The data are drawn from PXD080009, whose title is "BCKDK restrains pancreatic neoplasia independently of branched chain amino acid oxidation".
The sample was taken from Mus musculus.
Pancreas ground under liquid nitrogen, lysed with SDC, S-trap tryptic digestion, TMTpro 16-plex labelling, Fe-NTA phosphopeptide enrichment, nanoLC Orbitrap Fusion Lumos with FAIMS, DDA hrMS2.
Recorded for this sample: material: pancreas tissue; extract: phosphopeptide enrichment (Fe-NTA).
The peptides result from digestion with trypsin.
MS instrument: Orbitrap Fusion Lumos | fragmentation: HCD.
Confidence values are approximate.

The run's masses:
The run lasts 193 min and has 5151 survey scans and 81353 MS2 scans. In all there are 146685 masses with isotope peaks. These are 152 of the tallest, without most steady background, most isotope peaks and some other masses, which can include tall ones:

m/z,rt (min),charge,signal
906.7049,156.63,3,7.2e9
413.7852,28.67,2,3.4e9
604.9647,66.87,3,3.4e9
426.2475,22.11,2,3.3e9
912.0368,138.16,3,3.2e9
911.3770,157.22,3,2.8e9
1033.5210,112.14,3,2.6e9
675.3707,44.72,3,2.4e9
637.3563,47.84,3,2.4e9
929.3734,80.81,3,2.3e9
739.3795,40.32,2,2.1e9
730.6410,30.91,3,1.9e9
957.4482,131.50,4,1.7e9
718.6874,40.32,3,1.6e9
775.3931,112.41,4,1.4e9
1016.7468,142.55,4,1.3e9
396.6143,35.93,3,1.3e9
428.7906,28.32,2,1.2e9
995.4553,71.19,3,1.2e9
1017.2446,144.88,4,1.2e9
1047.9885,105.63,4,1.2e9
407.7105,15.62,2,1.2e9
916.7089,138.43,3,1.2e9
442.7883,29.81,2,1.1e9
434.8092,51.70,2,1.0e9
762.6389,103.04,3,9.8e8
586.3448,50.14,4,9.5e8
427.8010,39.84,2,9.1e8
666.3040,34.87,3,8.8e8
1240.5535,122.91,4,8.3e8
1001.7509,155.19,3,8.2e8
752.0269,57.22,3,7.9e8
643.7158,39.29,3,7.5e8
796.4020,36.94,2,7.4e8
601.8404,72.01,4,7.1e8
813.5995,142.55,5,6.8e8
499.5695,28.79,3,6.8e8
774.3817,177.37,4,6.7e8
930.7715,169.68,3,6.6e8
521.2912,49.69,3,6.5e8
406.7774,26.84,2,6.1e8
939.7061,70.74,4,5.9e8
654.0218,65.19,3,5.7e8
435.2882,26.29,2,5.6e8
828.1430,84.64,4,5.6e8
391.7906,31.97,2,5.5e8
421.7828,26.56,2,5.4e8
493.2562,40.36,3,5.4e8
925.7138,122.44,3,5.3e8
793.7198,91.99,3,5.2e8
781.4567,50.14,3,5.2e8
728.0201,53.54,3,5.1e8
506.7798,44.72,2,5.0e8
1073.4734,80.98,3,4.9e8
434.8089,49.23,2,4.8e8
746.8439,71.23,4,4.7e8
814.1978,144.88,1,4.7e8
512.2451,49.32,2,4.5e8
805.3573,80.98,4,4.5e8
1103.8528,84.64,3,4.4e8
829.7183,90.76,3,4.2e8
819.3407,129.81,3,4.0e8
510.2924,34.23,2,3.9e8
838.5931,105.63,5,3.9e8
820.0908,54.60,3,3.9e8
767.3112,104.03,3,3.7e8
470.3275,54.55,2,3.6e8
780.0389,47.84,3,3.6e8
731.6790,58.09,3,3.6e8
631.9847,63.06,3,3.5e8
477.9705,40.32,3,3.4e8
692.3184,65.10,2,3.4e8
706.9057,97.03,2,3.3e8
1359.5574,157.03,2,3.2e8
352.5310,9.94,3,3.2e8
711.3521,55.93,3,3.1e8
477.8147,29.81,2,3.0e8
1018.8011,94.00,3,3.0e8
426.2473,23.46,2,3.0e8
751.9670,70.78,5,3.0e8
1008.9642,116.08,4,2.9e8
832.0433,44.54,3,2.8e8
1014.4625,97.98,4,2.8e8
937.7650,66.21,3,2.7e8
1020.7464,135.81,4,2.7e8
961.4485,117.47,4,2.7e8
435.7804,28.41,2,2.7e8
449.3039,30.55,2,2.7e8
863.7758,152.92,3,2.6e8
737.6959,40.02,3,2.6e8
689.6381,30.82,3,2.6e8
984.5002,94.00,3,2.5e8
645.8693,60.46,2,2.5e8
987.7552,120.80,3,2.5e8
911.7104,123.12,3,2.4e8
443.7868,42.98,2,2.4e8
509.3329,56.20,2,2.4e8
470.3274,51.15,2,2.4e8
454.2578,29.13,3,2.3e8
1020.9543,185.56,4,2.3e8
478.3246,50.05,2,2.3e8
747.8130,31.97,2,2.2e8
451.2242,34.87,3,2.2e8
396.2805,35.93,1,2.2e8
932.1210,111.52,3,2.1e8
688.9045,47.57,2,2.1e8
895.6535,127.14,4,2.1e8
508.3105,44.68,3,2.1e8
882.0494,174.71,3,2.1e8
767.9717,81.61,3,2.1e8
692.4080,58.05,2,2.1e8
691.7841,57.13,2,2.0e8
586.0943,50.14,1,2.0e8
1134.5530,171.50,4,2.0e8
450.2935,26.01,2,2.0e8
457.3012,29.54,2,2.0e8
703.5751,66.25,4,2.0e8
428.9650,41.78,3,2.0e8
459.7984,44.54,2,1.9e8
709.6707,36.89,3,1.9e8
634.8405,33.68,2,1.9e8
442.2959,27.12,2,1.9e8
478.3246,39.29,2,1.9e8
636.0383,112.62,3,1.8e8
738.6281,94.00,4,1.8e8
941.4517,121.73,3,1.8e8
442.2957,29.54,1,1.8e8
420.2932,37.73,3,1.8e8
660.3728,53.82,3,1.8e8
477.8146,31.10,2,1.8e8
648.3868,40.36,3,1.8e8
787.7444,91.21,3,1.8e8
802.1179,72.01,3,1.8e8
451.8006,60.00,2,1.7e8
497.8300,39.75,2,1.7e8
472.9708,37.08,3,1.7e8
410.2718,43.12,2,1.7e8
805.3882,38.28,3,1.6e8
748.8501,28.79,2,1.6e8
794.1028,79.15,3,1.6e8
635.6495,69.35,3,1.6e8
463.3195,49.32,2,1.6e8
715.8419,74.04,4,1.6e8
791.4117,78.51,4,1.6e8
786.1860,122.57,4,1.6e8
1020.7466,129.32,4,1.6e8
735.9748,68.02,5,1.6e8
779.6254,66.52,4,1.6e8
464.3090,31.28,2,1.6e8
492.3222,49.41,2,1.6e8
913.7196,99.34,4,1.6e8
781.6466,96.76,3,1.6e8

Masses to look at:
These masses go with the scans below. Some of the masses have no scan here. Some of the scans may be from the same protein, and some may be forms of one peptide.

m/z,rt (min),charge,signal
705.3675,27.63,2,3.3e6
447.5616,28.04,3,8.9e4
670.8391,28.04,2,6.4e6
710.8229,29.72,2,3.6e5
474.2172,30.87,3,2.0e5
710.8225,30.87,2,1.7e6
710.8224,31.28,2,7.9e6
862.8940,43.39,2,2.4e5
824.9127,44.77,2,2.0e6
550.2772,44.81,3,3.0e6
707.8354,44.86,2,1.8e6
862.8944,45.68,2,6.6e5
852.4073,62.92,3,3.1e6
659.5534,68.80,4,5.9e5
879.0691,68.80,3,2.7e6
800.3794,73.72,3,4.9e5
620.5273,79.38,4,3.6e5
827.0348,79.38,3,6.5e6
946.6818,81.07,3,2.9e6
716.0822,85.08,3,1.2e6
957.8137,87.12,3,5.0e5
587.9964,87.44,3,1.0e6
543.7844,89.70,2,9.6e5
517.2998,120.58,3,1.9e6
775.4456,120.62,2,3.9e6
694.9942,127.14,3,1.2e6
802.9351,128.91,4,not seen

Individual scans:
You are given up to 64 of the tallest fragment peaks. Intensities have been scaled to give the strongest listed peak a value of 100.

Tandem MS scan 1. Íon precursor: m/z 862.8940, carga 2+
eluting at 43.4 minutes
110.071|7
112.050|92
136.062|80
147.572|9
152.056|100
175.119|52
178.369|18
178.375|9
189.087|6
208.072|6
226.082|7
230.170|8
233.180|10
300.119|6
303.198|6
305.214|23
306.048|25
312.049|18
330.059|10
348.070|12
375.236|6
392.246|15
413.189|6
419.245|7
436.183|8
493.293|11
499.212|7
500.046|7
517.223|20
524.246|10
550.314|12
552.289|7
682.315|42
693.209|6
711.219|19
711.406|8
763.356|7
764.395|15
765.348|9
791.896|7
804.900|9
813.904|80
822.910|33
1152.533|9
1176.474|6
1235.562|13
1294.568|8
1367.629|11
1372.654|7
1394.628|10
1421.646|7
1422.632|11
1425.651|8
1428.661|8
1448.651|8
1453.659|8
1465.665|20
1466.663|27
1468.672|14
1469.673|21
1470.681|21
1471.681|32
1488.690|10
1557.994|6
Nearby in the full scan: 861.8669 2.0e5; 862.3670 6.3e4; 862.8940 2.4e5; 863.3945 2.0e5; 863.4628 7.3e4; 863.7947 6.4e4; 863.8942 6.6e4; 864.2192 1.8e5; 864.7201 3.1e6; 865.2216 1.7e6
Assignments:
813.904	prec-H3PO4^2
175.119	y1
682.315	y6
305.214	cleaved tag
392.246	b1
1235.562	y13-H3PO4
550.314	b3
493.293	b2
524.246	y4
765.348	y7-H3PO4
436.183	y3-NH3
First choice: (tmtpro)-STGPGTGT(ph)GTAYDR (prob. 0.75) or (tmtpro)-STGPGT(ph)GTGTAYDR (prob. 0.20)
Protein: Claudin-3 (Cldn3, Q9Z0G9)

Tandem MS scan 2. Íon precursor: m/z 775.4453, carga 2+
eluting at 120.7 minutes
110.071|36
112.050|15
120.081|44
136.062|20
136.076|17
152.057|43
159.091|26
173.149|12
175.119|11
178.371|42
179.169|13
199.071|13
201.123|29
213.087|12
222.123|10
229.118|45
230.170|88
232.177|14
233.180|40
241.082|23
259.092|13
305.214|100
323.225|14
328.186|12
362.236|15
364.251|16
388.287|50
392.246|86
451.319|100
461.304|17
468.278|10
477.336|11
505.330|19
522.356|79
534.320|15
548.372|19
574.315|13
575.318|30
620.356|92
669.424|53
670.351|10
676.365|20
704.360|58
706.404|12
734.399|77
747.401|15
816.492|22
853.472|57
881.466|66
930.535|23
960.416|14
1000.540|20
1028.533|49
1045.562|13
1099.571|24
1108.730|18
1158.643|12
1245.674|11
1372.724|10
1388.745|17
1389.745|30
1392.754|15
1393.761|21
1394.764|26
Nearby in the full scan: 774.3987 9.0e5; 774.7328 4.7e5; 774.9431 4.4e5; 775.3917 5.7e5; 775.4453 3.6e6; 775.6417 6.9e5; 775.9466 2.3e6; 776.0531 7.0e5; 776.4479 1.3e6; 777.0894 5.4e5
Assignments:
305.214	cleaved tag
451.319	y1
620.356	b3
392.246	b1
522.356	y2
734.399	b4
881.466	b5
853.472	a5
669.424	y3
1028.533	b6
229.118	internal LD
120.081	imm. F
201.123	internal LD-CO
1099.571	b7
930.535	y5
816.492	y4
1000.540	a6
505.330	b2
364.251	a1
1045.562	y6
706.404	a4
1158.643	y7
477.336	a2
First choice: (tmtpro)-SLDNFFAK(tmtpro) (prob. 0.99)
Protein: Protein CDV3 (Cdv3, Q4VAA2)

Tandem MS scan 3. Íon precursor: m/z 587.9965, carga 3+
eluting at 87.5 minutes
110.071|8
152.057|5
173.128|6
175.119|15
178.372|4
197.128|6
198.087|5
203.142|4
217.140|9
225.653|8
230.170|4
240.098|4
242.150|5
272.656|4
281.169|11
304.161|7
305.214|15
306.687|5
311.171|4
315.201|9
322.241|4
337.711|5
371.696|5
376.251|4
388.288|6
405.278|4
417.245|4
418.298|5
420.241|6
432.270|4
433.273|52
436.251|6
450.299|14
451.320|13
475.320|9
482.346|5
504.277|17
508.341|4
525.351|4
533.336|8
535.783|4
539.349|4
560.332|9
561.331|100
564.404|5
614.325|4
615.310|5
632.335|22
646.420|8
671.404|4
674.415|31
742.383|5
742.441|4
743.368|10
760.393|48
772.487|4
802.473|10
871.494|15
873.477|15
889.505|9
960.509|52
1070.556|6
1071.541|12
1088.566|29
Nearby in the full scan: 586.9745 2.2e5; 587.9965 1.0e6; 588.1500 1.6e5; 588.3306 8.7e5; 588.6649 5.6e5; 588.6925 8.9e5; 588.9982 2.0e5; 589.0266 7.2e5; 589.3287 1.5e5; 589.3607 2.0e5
Assignments:
561.331	b2
433.273	b1
960.509	y8
760.393	y6
674.415	b3
1088.566	y9
632.335	y5
504.277	y4
175.119	y1
873.477	y7
305.214	cleaved tag
871.494	b5-H2O
1071.541	y9-NH3
802.473	b4
743.368	y6-NH3
889.505	b5
533.336	a2
646.420	a3
304.161	y2
1070.556	y9-H2O
242.150	internal QI
742.383	y6-H2O
615.310	y5-NH3
371.696	y6-H2O^2
417.245	y3
405.278	a1
614.325	y5-H2O
535.783	y9-H2O^2
First choice: (tmtpro)-QQIQSIQQSIER (prob. 0.99)
Protein: NHP2-like protein 1 (Snu13, Q9D0T1)

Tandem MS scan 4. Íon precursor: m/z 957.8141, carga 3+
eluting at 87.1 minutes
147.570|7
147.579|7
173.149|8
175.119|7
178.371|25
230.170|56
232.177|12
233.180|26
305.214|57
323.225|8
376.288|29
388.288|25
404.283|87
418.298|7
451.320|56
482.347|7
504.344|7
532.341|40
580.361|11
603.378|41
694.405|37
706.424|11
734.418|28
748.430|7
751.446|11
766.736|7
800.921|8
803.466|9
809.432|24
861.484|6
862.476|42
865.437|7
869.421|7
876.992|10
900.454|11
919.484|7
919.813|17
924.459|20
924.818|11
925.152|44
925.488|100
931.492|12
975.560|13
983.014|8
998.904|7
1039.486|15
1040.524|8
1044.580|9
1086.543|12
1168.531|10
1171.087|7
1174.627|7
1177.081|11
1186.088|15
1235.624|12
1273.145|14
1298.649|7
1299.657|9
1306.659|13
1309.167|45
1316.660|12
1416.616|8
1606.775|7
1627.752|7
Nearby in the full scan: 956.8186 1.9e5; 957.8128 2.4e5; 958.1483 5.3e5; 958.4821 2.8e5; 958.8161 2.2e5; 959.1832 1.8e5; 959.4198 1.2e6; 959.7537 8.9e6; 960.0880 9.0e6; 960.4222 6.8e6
Assignments:
925.488	prec-H3PO4^3 13C
404.283	b1
305.214	cleaved tag
451.320	y1
925.152	prec-H3PO4^3
862.476	b5
603.378	b3
532.341	b2
694.405	y3
376.288	a1
734.418	b4
809.432	y4
924.459	y5
1039.486	y6
975.560	b6
580.361	y2
706.424	a4
1168.531	y7
1044.580	b7-H3PO4
803.466	b9-H3PO4^2
1040.524	b13-H3PO4^2
800.921	y8^2
983.014	b12-H3PO4^2
865.437	y9^2
504.344	a2
First choice: (tmtpro)-VQAMQIS(ph)EK(tmtpro)EDDDNEK(tmtpro) (prob. 0.99)
Protein: Protein CDV3 (Cdv3, Q4VAA2)

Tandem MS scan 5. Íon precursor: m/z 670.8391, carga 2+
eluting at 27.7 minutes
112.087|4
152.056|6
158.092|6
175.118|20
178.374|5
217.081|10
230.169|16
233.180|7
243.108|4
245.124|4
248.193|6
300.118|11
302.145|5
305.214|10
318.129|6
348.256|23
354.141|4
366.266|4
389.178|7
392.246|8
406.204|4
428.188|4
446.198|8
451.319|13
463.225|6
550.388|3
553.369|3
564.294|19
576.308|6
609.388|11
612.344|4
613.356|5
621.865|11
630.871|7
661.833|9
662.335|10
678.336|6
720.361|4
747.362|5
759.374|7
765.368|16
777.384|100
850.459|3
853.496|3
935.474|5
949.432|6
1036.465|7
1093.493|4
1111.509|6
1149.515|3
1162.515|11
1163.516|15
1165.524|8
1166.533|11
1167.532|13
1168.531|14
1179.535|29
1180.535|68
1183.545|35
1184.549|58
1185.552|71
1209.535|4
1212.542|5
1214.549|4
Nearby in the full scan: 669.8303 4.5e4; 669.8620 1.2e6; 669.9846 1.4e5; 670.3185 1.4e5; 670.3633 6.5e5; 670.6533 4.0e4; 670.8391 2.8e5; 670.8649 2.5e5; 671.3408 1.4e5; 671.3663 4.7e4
Assignments:
777.384	y9
175.118	y1
564.294	b3
765.368	b6
305.214	cleaved tag
662.335	prec-H2O^2 13C
661.833	prec-H2O^2
392.246	b1
446.198	y5-NH3
389.178	y4-NH3
759.374	y9-H2O
463.225	y5
158.092	y1-NH3
576.308	y6
949.432	y11
678.336	b5
747.362	b6-H2O
302.145	y3-NH3
935.474	b8
720.361	y8
245.124	y2-NH3
406.204	y4
112.087	imm. R-NH3
First choice: (tmtpro)-SGDGGSLGSGSR (prob. 0.99)
Protein: Protein CDV3 (Cdv3, Q4VAA2)

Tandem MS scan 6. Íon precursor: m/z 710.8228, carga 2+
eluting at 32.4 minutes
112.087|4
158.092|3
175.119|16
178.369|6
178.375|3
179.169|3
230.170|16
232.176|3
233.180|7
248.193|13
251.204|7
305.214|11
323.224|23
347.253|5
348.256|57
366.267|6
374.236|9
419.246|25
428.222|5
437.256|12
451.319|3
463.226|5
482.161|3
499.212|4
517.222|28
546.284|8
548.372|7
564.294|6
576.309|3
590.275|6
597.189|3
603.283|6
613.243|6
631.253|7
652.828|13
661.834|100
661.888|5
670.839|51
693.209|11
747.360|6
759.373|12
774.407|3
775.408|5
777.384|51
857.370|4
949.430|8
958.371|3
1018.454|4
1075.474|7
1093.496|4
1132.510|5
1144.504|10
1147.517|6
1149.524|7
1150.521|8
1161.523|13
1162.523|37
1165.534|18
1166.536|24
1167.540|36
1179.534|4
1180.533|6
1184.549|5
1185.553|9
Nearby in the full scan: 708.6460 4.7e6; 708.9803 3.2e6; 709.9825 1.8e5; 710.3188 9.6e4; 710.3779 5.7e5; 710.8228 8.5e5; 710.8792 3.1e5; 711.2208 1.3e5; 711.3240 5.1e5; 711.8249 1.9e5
Relative to scan 5, this peptide measures about 79.97 Da heavier. The peaks in common include that scan's y1, y5, y6, y9 and y11.
Assignments:
661.834	prec-H3PO4^2
777.384	y9
175.119	y1
759.373	y9-H2O
305.214	cleaved tag
949.430	y11
546.284	b3-H3PO4
747.360	b6-H3PO4
463.226	y5
112.087	imm. R-NH3
576.309	y6
158.092	y1-NH3
First choice: (tmtpro)-S(ph)GDGGSLGSGSR (prob. 0.90)
Protein: Protein CDV3 (Cdv3, Q4VAA2)

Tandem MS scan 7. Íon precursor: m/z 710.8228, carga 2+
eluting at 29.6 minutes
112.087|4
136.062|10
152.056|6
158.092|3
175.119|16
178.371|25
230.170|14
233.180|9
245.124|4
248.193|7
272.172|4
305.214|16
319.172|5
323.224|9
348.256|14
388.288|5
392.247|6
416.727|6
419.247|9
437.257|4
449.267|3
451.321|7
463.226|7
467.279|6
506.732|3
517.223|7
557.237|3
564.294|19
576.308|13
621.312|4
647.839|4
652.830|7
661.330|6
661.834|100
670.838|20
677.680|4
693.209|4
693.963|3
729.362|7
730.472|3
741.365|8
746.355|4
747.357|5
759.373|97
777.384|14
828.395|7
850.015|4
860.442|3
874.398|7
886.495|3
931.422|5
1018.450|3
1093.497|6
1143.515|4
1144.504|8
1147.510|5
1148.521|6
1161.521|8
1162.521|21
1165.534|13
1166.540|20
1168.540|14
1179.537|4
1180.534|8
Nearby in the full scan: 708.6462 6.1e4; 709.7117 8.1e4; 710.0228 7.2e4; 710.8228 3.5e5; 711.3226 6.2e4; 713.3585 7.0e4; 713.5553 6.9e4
Same precursor as scan 6, but 3 min earlier. A modification may sit on another residue here, which would move the fragments between the two sites. Recurring here: that scan's y1, y5 and y6.
Assignments:
661.834	prec-H3PO4^2
759.373	y9-H3PO4
564.294	b3
305.214	cleaved tag
175.119	y1
576.308	y6
874.398	y10-H3PO4
463.226	y5
392.247	b1
931.422	y11-H3PO4
747.357	b6-H3PO4
319.172	y3
621.312	b4
112.087	imm. R-NH3
245.124	y2-NH3
158.092	y1-NH3
449.267	b2
860.442	b7-H3PO4
First choice: (tmtpro)-SGDGGS(ph)LGSGSR (prob. 0.99)
Protein: Protein CDV3 (Cdv3, Q4VAA2)

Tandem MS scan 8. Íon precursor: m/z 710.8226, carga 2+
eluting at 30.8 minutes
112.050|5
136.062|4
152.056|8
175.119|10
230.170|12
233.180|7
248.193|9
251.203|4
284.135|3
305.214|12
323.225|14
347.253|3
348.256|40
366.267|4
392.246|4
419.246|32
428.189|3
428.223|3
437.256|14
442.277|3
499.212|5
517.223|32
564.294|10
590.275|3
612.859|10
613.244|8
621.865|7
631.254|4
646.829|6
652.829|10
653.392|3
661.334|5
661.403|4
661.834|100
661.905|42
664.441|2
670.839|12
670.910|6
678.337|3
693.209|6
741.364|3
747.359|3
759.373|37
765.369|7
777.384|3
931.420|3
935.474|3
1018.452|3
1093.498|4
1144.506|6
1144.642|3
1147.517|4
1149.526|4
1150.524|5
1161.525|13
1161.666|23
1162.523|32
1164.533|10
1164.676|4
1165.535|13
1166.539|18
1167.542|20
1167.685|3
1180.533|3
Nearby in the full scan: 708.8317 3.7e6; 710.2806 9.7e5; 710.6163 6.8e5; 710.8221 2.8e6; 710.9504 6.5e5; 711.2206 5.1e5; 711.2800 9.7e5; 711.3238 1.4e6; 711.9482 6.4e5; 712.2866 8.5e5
Same precursor as scan 7. A modification may sit on another residue here, which would move the fragments between the two sites. Shared peaks include that scan's b1, b3 and y1.
Assignments:
661.834	prec-H3PO4^2
759.373	y9-H3PO4
305.214	cleaved tag
564.294	b3
175.119	y1
765.369	b6
392.246	b1
747.359	b6-H2O
678.337	b5
931.420	y11-H3PO4
935.474	b8
First choice: (tmtpro)-SGDGGSLGS(ph)GSR (prob. 0.55) or (tmtpro)-SGDGGSLGSGS(ph)R (prob. 0.45)
Protein: Protein CDV3 (Cdv3, Q4VAA2)

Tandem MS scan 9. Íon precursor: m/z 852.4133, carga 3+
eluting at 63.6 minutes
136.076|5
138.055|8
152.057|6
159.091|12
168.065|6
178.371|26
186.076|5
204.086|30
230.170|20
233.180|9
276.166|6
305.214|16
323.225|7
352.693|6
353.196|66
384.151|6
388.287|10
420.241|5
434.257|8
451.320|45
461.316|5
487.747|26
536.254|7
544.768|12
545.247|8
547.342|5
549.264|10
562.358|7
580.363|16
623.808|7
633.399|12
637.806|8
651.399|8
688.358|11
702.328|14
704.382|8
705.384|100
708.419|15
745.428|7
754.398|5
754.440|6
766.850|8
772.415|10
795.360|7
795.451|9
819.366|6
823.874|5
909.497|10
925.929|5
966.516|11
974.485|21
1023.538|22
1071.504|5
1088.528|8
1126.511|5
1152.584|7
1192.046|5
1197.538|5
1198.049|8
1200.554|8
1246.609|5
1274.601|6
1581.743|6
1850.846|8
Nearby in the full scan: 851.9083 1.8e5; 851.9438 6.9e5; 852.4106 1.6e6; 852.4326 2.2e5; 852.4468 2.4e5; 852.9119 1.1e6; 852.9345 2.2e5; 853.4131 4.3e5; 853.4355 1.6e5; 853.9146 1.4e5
Assignments:
705.384	b3
353.196	b3^2
451.320	y1
487.747	b6^2
1023.538	y9
974.485	b6
580.363	y2
305.214	cleaved tag
708.419	y4
702.328	b9^2
544.768	b7^2
159.091	imm. W
966.516	y8
688.358	b3-NH3
909.497	y7
795.451	y5
651.399	y3
766.850	b10^2
1088.528	b7
637.806	b8^2
1850.846	y16
1152.584	y10
536.254	b7-NH3^2
562.358	a2
795.360	b11^2
1274.601	b8
384.151	internal PGDN
1581.743	y13
461.316	b1
1071.504	b7-NH3
1246.609	a8
925.929	y16^2
823.874	b12^2
First choice: (tmtpro)-REDPGDNWEEGGGGSGAEK(tmtpro) (prob. 0.99)
Protein: Protein CDV3 (Cdv3, Q4VAA2)

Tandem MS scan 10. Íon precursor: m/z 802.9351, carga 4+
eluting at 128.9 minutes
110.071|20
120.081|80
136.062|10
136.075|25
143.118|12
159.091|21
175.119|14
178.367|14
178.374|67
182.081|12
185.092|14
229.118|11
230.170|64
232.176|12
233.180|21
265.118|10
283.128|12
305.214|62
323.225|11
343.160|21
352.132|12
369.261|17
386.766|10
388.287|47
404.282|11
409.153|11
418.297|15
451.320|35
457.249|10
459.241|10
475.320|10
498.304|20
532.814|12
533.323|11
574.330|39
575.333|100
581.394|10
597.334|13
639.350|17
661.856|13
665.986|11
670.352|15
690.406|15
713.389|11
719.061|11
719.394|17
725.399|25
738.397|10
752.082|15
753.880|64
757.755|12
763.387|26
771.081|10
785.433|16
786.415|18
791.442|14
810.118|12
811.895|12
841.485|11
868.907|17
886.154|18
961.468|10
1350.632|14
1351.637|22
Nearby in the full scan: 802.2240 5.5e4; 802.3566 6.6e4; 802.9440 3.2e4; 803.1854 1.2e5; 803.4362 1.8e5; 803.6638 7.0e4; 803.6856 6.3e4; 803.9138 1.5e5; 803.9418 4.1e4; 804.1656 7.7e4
Assignments: none made
First choice: unassigned

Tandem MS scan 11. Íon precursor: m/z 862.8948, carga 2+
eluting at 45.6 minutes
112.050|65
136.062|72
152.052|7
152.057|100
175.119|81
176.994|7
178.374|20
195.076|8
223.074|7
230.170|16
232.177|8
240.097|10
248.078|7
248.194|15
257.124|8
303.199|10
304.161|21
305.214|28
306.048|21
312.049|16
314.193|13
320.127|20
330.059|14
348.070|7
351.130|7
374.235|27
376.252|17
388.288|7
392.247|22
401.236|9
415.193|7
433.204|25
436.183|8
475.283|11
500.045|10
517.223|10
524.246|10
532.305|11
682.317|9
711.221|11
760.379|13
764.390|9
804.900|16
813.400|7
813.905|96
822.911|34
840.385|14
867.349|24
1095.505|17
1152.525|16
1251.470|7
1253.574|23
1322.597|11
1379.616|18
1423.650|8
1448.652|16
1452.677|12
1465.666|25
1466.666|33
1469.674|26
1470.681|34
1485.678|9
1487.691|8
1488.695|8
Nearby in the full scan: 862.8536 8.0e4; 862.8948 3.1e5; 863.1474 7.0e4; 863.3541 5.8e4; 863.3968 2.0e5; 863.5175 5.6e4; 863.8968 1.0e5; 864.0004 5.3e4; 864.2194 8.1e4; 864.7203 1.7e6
Assignments:
813.905	prec-H3PO4^2
175.119	y1
305.214	cleaved tag
1253.574	y13
1095.505	y11
1152.525	y12
840.385	y8
475.283	b2-H3PO4
532.305	b3-H3PO4
524.246	y4
682.317	y6
436.183	y3-NH3
First choice: (tmtpro)-S(ph)TGPGTGTGTAYDR (prob. 0.90) or (tmtpro)-ST(ph)GPGTGTGTAYDR (prob. 0.10)
Protein: Claudin-3 (Cldn3, Q9Z0G9)

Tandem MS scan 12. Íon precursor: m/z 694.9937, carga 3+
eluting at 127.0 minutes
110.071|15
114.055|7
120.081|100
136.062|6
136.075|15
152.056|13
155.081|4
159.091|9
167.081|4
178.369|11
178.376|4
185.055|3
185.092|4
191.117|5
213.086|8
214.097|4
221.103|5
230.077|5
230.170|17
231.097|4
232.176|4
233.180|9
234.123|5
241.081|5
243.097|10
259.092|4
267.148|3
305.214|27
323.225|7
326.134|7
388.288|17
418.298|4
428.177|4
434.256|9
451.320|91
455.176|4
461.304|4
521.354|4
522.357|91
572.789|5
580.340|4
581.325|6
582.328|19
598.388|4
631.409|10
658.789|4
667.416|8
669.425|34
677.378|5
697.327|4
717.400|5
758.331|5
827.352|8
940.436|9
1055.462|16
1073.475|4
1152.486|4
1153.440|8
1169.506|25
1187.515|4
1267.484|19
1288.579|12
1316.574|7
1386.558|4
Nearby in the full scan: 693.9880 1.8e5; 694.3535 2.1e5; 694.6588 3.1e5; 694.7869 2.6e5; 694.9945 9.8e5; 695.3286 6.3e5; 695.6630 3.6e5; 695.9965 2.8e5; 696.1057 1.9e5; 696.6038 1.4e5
Relative to scan 2, this peptide measures about 533.08 Da heavier. Recurring here: scan 2's y1, y2 and y3. Moved by the same mass: scan 2's b3 to 1153.440 (b9 here), b4 to 1267.484 (b10 here).
Assignments:
120.081	imm. F
522.357	y2
451.320	y1
669.425	y3
305.214	cleaved tag
1169.506	b10-H3PO4
1267.484	b10
1055.462	b9-H3PO4
243.097	b2
940.436	b8-H3PO4
213.086	internal ET-H2O
1153.440	b9
827.352	b7-H3PO4
326.134	b3-H2O
114.055	b1
1316.574	b11-H3PO4
758.331	b6
241.081	internal EE-H2O
230.077	internal DN
455.176	b4-H2O
259.092	internal EE
658.789	b11-H3PO4^2
231.097	internal ET
First choice: (ac)-AETEERS(ph)LDNFFAK(tmtpro) (prob. 0.85) or (ac)-AET(ph)EERSLDNFFAK(tmtpro) (prob. 0.15)
Protein: Protein CDV3 (Cdv3, Q4VAA2)

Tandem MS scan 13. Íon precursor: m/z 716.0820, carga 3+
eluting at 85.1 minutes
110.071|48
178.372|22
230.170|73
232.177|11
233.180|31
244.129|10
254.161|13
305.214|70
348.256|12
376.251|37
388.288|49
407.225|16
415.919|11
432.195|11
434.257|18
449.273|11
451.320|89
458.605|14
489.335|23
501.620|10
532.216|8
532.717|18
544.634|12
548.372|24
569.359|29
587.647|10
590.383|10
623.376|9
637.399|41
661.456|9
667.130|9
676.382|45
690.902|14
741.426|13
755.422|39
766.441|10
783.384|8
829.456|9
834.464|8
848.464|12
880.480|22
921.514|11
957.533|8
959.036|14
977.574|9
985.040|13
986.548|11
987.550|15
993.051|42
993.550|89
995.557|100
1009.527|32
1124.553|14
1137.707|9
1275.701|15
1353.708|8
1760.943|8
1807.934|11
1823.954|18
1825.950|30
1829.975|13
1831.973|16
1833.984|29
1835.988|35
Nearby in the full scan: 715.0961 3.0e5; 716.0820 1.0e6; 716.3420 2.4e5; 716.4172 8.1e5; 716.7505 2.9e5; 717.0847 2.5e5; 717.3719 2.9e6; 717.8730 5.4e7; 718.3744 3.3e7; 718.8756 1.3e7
Assignments:
451.320	y1
305.214	cleaved tag
637.399	y2
755.422	b8^2
376.251	b1
1009.527	y5
569.359	b5^2
489.335	b2
880.480	y4
690.902	b7^2
1124.553	y6
348.256	a1
848.464	b9^2
766.441	y3
590.383	b3
829.456	y8^2
1137.707	b5
First choice: (tmtpro)-AITK(tmtpro)DENEWK(tmtpro) (prob. 0.99)
Protein: Protein CDV3 (Cdv3, Q4VAA2)

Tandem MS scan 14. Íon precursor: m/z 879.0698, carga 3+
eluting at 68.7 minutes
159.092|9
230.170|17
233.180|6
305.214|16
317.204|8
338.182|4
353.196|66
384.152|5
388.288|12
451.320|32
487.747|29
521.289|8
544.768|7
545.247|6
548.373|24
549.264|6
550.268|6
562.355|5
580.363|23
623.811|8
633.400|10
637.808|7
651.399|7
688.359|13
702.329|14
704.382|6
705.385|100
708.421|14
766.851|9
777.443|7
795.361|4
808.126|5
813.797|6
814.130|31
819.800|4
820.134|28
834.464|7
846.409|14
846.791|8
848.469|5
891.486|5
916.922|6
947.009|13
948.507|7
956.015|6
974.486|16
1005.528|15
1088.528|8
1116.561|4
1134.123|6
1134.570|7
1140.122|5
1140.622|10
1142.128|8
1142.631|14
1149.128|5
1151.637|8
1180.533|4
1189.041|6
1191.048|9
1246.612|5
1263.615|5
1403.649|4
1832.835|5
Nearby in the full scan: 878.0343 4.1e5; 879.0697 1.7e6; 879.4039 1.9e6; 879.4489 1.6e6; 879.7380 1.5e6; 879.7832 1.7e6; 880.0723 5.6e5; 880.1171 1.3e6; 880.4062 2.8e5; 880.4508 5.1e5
Against scan 9, the neutral mass is about 79.97 Da heavier. The peaks in common include scan 9's b8^2, b9^2, b10^2, b11^2, y1, y2, y3 and y4.
Assignments:
705.385	b3
353.196	b3^2
451.320	y1
487.747	b6^2
580.363	y2
974.486	b6
305.214	cleaved tag
1005.528	y9-H3PO4
846.409	prec-H3PO4^3
708.421	y4
702.329	b9^2
688.359	b3-NH3
766.851	b10^2
159.092	imm. W
1088.528	b7
948.507	y8-H3PO4
651.399	y3
544.768	b7^2
637.808	b8^2
1134.570	y10-H3PO4
777.443	y5-H3PO4
834.464	y6-H3PO4
916.922	y16-H3PO4^2
891.486	y7-H3PO4
384.152	internal PGDN
1263.615	y11-H3PO4
1832.835	y16-H3PO4
562.355	y2-H2O
1403.649	b9
795.361	b11^2
First choice: (tmtpro)-REDPGDNWEEGGGGS(ph)GAEK(tmtpro) (prob. 0.99)
Protein: Protein CDV3 (Cdv3, Q4VAA2)

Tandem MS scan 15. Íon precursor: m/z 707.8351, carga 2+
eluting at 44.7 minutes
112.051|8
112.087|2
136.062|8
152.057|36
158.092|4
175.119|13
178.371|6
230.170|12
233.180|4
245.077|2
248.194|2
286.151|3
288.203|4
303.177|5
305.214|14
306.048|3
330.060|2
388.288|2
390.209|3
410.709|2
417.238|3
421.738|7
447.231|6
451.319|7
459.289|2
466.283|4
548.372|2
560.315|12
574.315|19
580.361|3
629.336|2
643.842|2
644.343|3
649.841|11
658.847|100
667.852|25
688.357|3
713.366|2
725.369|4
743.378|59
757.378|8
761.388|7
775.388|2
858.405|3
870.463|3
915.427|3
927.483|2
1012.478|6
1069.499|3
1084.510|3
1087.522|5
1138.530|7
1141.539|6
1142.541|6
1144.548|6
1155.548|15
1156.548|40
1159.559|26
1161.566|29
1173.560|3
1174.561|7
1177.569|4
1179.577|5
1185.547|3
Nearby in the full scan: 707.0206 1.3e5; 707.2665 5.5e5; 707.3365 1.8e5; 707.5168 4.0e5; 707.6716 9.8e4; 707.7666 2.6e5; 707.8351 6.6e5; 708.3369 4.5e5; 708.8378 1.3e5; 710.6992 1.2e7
Assignments:
658.847	prec-H3PO4^2
743.378	y9-H3PO4
574.315	b3
305.214	cleaved tag
175.119	y1
560.315	y6
757.378	b6-H3PO4
447.231	y5
303.177	y3
158.092	y1-NH3
390.209	y4
915.427	y11-H3PO4
688.357	b5
858.405	y10-H3PO4
286.151	y3-NH3
870.463	b7-H3PO4
927.483	b8-H3PO4
629.336	y7-H3PO4
112.087	imm. R-NH3
459.289	b2
First choice: (tmtpro)-PGDGGS(ph)LGSGAR (prob. 0.99)
Protein: Protein CDV3 (Cdv3, Q4VAA2)

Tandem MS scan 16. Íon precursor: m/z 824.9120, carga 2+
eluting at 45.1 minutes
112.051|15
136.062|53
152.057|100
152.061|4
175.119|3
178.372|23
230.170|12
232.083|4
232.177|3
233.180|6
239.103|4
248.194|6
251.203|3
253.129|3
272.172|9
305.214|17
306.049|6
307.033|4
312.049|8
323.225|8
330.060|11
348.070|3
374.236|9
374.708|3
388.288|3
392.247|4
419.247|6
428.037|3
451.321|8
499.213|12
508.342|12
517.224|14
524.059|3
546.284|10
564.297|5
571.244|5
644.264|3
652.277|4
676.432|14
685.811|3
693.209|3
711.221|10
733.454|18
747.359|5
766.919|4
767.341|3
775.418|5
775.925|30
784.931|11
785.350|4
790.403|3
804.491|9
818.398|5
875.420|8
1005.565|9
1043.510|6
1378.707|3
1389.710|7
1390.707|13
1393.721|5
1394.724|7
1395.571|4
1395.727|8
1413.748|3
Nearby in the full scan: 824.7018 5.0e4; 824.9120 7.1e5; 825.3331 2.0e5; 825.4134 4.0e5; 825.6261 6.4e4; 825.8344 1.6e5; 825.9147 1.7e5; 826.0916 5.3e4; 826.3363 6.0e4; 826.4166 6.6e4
Assignments:
775.925	prec-H3PO4^2
733.454	y5
305.214	cleaved tag
676.432	y4
508.342	y2
546.284	b3-H3PO4
1005.565	y9
804.491	y6
451.321	y1
875.420	b8-H3PO4
1043.510	b10-H3PO4
747.359	b6-H3PO4
818.398	b7-H3PO4
644.264	b3
First choice: (tmtpro)-S(ph)GDGGSAGPAGK(tmtpro) (prob. 0.90) or (tmtpro)-SGDGGS(ph)AGPAGK(tmtpro) (prob. 0.10)
Protein: Protein CDV3 (Cdv3, Q4VAA2)

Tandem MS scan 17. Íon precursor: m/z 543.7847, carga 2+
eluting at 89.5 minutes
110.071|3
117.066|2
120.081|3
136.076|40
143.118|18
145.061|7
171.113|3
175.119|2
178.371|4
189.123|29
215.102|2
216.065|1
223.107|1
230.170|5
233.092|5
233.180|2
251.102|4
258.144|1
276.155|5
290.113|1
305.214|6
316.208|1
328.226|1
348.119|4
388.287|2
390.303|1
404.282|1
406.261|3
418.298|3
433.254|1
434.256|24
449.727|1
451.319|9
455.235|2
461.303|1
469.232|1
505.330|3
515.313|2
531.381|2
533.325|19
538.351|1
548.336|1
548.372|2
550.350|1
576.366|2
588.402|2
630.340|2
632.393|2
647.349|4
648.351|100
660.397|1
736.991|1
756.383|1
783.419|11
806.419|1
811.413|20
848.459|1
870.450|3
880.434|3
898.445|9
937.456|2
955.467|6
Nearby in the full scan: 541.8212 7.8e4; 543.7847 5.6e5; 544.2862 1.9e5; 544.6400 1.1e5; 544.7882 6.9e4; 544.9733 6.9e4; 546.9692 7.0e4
Assignments:
648.351	b3
136.076	imm. Y
189.123	y2
434.256	b1
811.413	b4
533.325	b2
783.419	a4
898.445	b5
145.061	internal SG
955.467	b6
305.214	cleaved tag
276.155	y3
233.092	internal YS-H2O
251.102	internal YS
406.261	a1
171.113	y2-H2O
870.450	a5
505.330	a2
880.434	b5-H2O
117.066	internal SG-CO
937.456	b6-H2O
215.102	internal VD
515.313	b2-H2O
630.340	b3-H2O
223.107	internal YS-CO
258.144	y3-H2O
First choice: (tmtpro)-EVDYSGL (prob. 0.99)
Protein: Protein CDV3 (Cdv3, Q4VAA2)

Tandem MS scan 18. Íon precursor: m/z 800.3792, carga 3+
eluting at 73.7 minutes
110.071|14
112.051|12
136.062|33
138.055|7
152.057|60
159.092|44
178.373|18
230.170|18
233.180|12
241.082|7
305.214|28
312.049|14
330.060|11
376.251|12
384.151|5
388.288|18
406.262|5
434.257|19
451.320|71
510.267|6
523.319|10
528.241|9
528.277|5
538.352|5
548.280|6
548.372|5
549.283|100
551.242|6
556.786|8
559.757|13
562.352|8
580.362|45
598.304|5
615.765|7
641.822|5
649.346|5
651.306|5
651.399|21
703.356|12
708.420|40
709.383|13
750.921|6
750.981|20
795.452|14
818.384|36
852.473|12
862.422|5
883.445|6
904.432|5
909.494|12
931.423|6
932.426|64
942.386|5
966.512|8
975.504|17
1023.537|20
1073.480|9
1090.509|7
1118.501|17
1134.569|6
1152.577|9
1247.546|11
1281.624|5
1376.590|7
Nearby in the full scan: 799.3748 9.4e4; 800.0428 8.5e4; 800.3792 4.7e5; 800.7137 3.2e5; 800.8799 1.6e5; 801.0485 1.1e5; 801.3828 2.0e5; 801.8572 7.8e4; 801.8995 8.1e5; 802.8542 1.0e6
Relative to scan 9, this peptide measures about 156.10 Da lighter. Recurring here: scan 9's y2, y3, y4, y5, y7, y8, y9 and y10. Moved by the same mass: scan 9's b3 to 549.283 (b2 here), b6 to 818.384 (b5 here), b7 to 932.426 (b6 here), b8 to 1118.501 (b7 here).
Assignments:
549.283	b2
451.320	y1
932.426	b6
580.362	y2
159.092	imm. W
708.420	y4
818.384	b5
305.214	cleaved tag
651.399	y3
1023.537	y9
434.257	b1
1118.501	b7
795.452	y5
852.473	y6
703.356	b4
909.494	y7
1247.546	b8
1152.577	y10
562.352	y2-H2O
966.512	y8
1090.509	a7
1376.590	b9
1134.569	y10-H2O
406.262	a1
904.432	a6
384.151	internal PGDN
1281.624	y11
First choice: (tmtpro)-EDPGDNWEEGGGGSGAEK(tmtpro) (prob. 0.99)
Protein: Protein CDV3 (Cdv3, Q4VAA2)

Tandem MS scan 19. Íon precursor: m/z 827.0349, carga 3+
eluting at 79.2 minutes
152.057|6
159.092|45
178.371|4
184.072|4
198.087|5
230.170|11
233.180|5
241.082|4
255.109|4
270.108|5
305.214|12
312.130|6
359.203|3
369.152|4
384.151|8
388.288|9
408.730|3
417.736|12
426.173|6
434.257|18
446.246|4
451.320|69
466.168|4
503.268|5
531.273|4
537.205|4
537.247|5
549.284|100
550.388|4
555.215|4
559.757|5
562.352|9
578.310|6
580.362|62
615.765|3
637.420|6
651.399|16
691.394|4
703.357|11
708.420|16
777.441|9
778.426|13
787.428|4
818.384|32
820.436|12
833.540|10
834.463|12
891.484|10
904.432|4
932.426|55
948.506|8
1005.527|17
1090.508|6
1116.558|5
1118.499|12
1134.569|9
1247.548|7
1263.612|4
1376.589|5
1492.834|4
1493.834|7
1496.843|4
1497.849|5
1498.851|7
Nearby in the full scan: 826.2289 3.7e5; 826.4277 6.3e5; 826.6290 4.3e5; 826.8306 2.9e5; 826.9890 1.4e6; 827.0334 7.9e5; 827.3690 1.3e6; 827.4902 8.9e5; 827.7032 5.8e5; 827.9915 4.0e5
Compared with scan 18, the neutral mass is about 79.97 Da heavier. Recurring here: scan 18's b6, b7, b8, b9, y1, y2, y3 and y4.
Assignments:
549.284	b2
451.320	y1
580.362	y2
932.426	b6
159.092	imm. W
818.384	b5
434.257	b1
1005.527	y9-H3PO4
651.399	y3
708.420	y4
834.463	y6-H3PO4
305.214	cleaved tag
1118.499	b7
417.736	y6-H3PO4^2
703.357	b4
891.484	y7-H3PO4
562.352	y2-H2O
1134.569	y10-H3PO4
777.441	y5-H3PO4
948.506	y8-H3PO4
384.151	internal PGDN
1247.548	b8
1090.508	a7
503.268	y9-H3PO4^2
270.108	internal DPG
1376.589	b9
691.394	y4-NH3
904.432	a6
446.246	y7-H3PO4^2
531.273	b2-H2O
1263.612	y11-H3PO4
First choice: (tmtpro)-EDPGDNWEEGGGGS(ph)GAEK(tmtpro) (prob. 0.99)
Protein: Protein CDV3 (Cdv3, Q4VAA2)

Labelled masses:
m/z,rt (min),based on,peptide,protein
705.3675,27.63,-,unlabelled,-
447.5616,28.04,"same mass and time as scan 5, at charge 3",(tmtpro)-SGDGGSLGSGSR,Cdv3
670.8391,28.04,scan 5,(tmtpro)-SGDGGSLGSGSR,Cdv3
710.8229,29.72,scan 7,(tmtpro)-SGDGGS(ph)LGSGSR,Cdv3
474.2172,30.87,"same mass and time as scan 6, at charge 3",(tmtpro)-S(ph)GDGGSLGSGSR,Cdv3
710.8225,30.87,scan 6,(tmtpro)-S(ph)GDGGSLGSGSR,Cdv3
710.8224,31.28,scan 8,(tmtpro)-SGDGGSLGS(ph)GSR (site uncertain),Cdv3
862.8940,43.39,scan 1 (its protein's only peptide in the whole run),(tmtpro)-STGPGTGT(ph)GTAYDR (site uncertain),Cldn3 (rests on one peptide)
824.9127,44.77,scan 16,(tmtpro)-S(ph)GDGGSAGPAGK(tmtpro) (site uncertain),Cdv3
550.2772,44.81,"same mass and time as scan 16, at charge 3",(tmtpro)-S(ph)GDGGSAGPAGK(tmtpro) (site uncertain),Cdv3
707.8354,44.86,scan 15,(tmtpro)-PGDGGS(ph)LGSGAR,Cdv3
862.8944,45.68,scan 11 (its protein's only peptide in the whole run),(tmtpro)-S(ph)TGPGTGTGTAYDR (site uncertain),Cldn3 (rests on one peptide)
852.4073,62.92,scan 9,(tmtpro)-REDPGDNWEEGGGGSGAEK(tmtpro),Cdv3
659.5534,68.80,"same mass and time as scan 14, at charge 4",(tmtpro)-REDPGDNWEEGGGGS(ph)GAEK(tmtpro),Cdv3
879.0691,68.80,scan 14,(tmtpro)-REDPGDNWEEGGGGS(ph)GAEK(tmtpro),Cdv3
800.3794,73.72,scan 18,(tmtpro)-EDPGDNWEEGGGGSGAEK(tmtpro),Cdv3
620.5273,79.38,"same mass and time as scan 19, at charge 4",(tmtpro)-EDPGDNWEEGGGGS(ph)GAEK(tmtpro),Cdv3
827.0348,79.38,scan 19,(tmtpro)-EDPGDNWEEGGGGS(ph)GAEK(tmtpro),Cdv3
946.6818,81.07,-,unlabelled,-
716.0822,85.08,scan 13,(tmtpro)-AITK(tmtpro)DENEWK(tmtpro),Cdv3
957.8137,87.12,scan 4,(tmtpro)-VQAMQIS(ph)EK(tmtpro)EDDDNEK(tmtpro),Cdv3
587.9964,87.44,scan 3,(tmtpro)-QQIQSIQQSIER,Snu13
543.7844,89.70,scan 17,(tmtpro)-EVDYSGL,Cdv3
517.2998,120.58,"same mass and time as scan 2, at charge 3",(tmtpro)-SLDNFFAK(tmtpro),Cdv3
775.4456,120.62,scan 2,(tmtpro)-SLDNFFAK(tmtpro),Cdv3
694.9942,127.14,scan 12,(ac)-AETEERS(ph)LDNFFAK(tmtpro) (site uncertain),Cdv3
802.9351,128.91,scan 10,unlabelled,-

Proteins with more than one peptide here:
- Scans 2, 4, 5, 6, 7, 8, 9, 12, 13, 14, 15, 16, 17, 18 and 19: 10 peptides of Protein CDV3 (Cdv3, Q4VAA2). These scans cover residues 2-15, 46-69, 90-111, 117-123 and 125-159 of its 281 residues.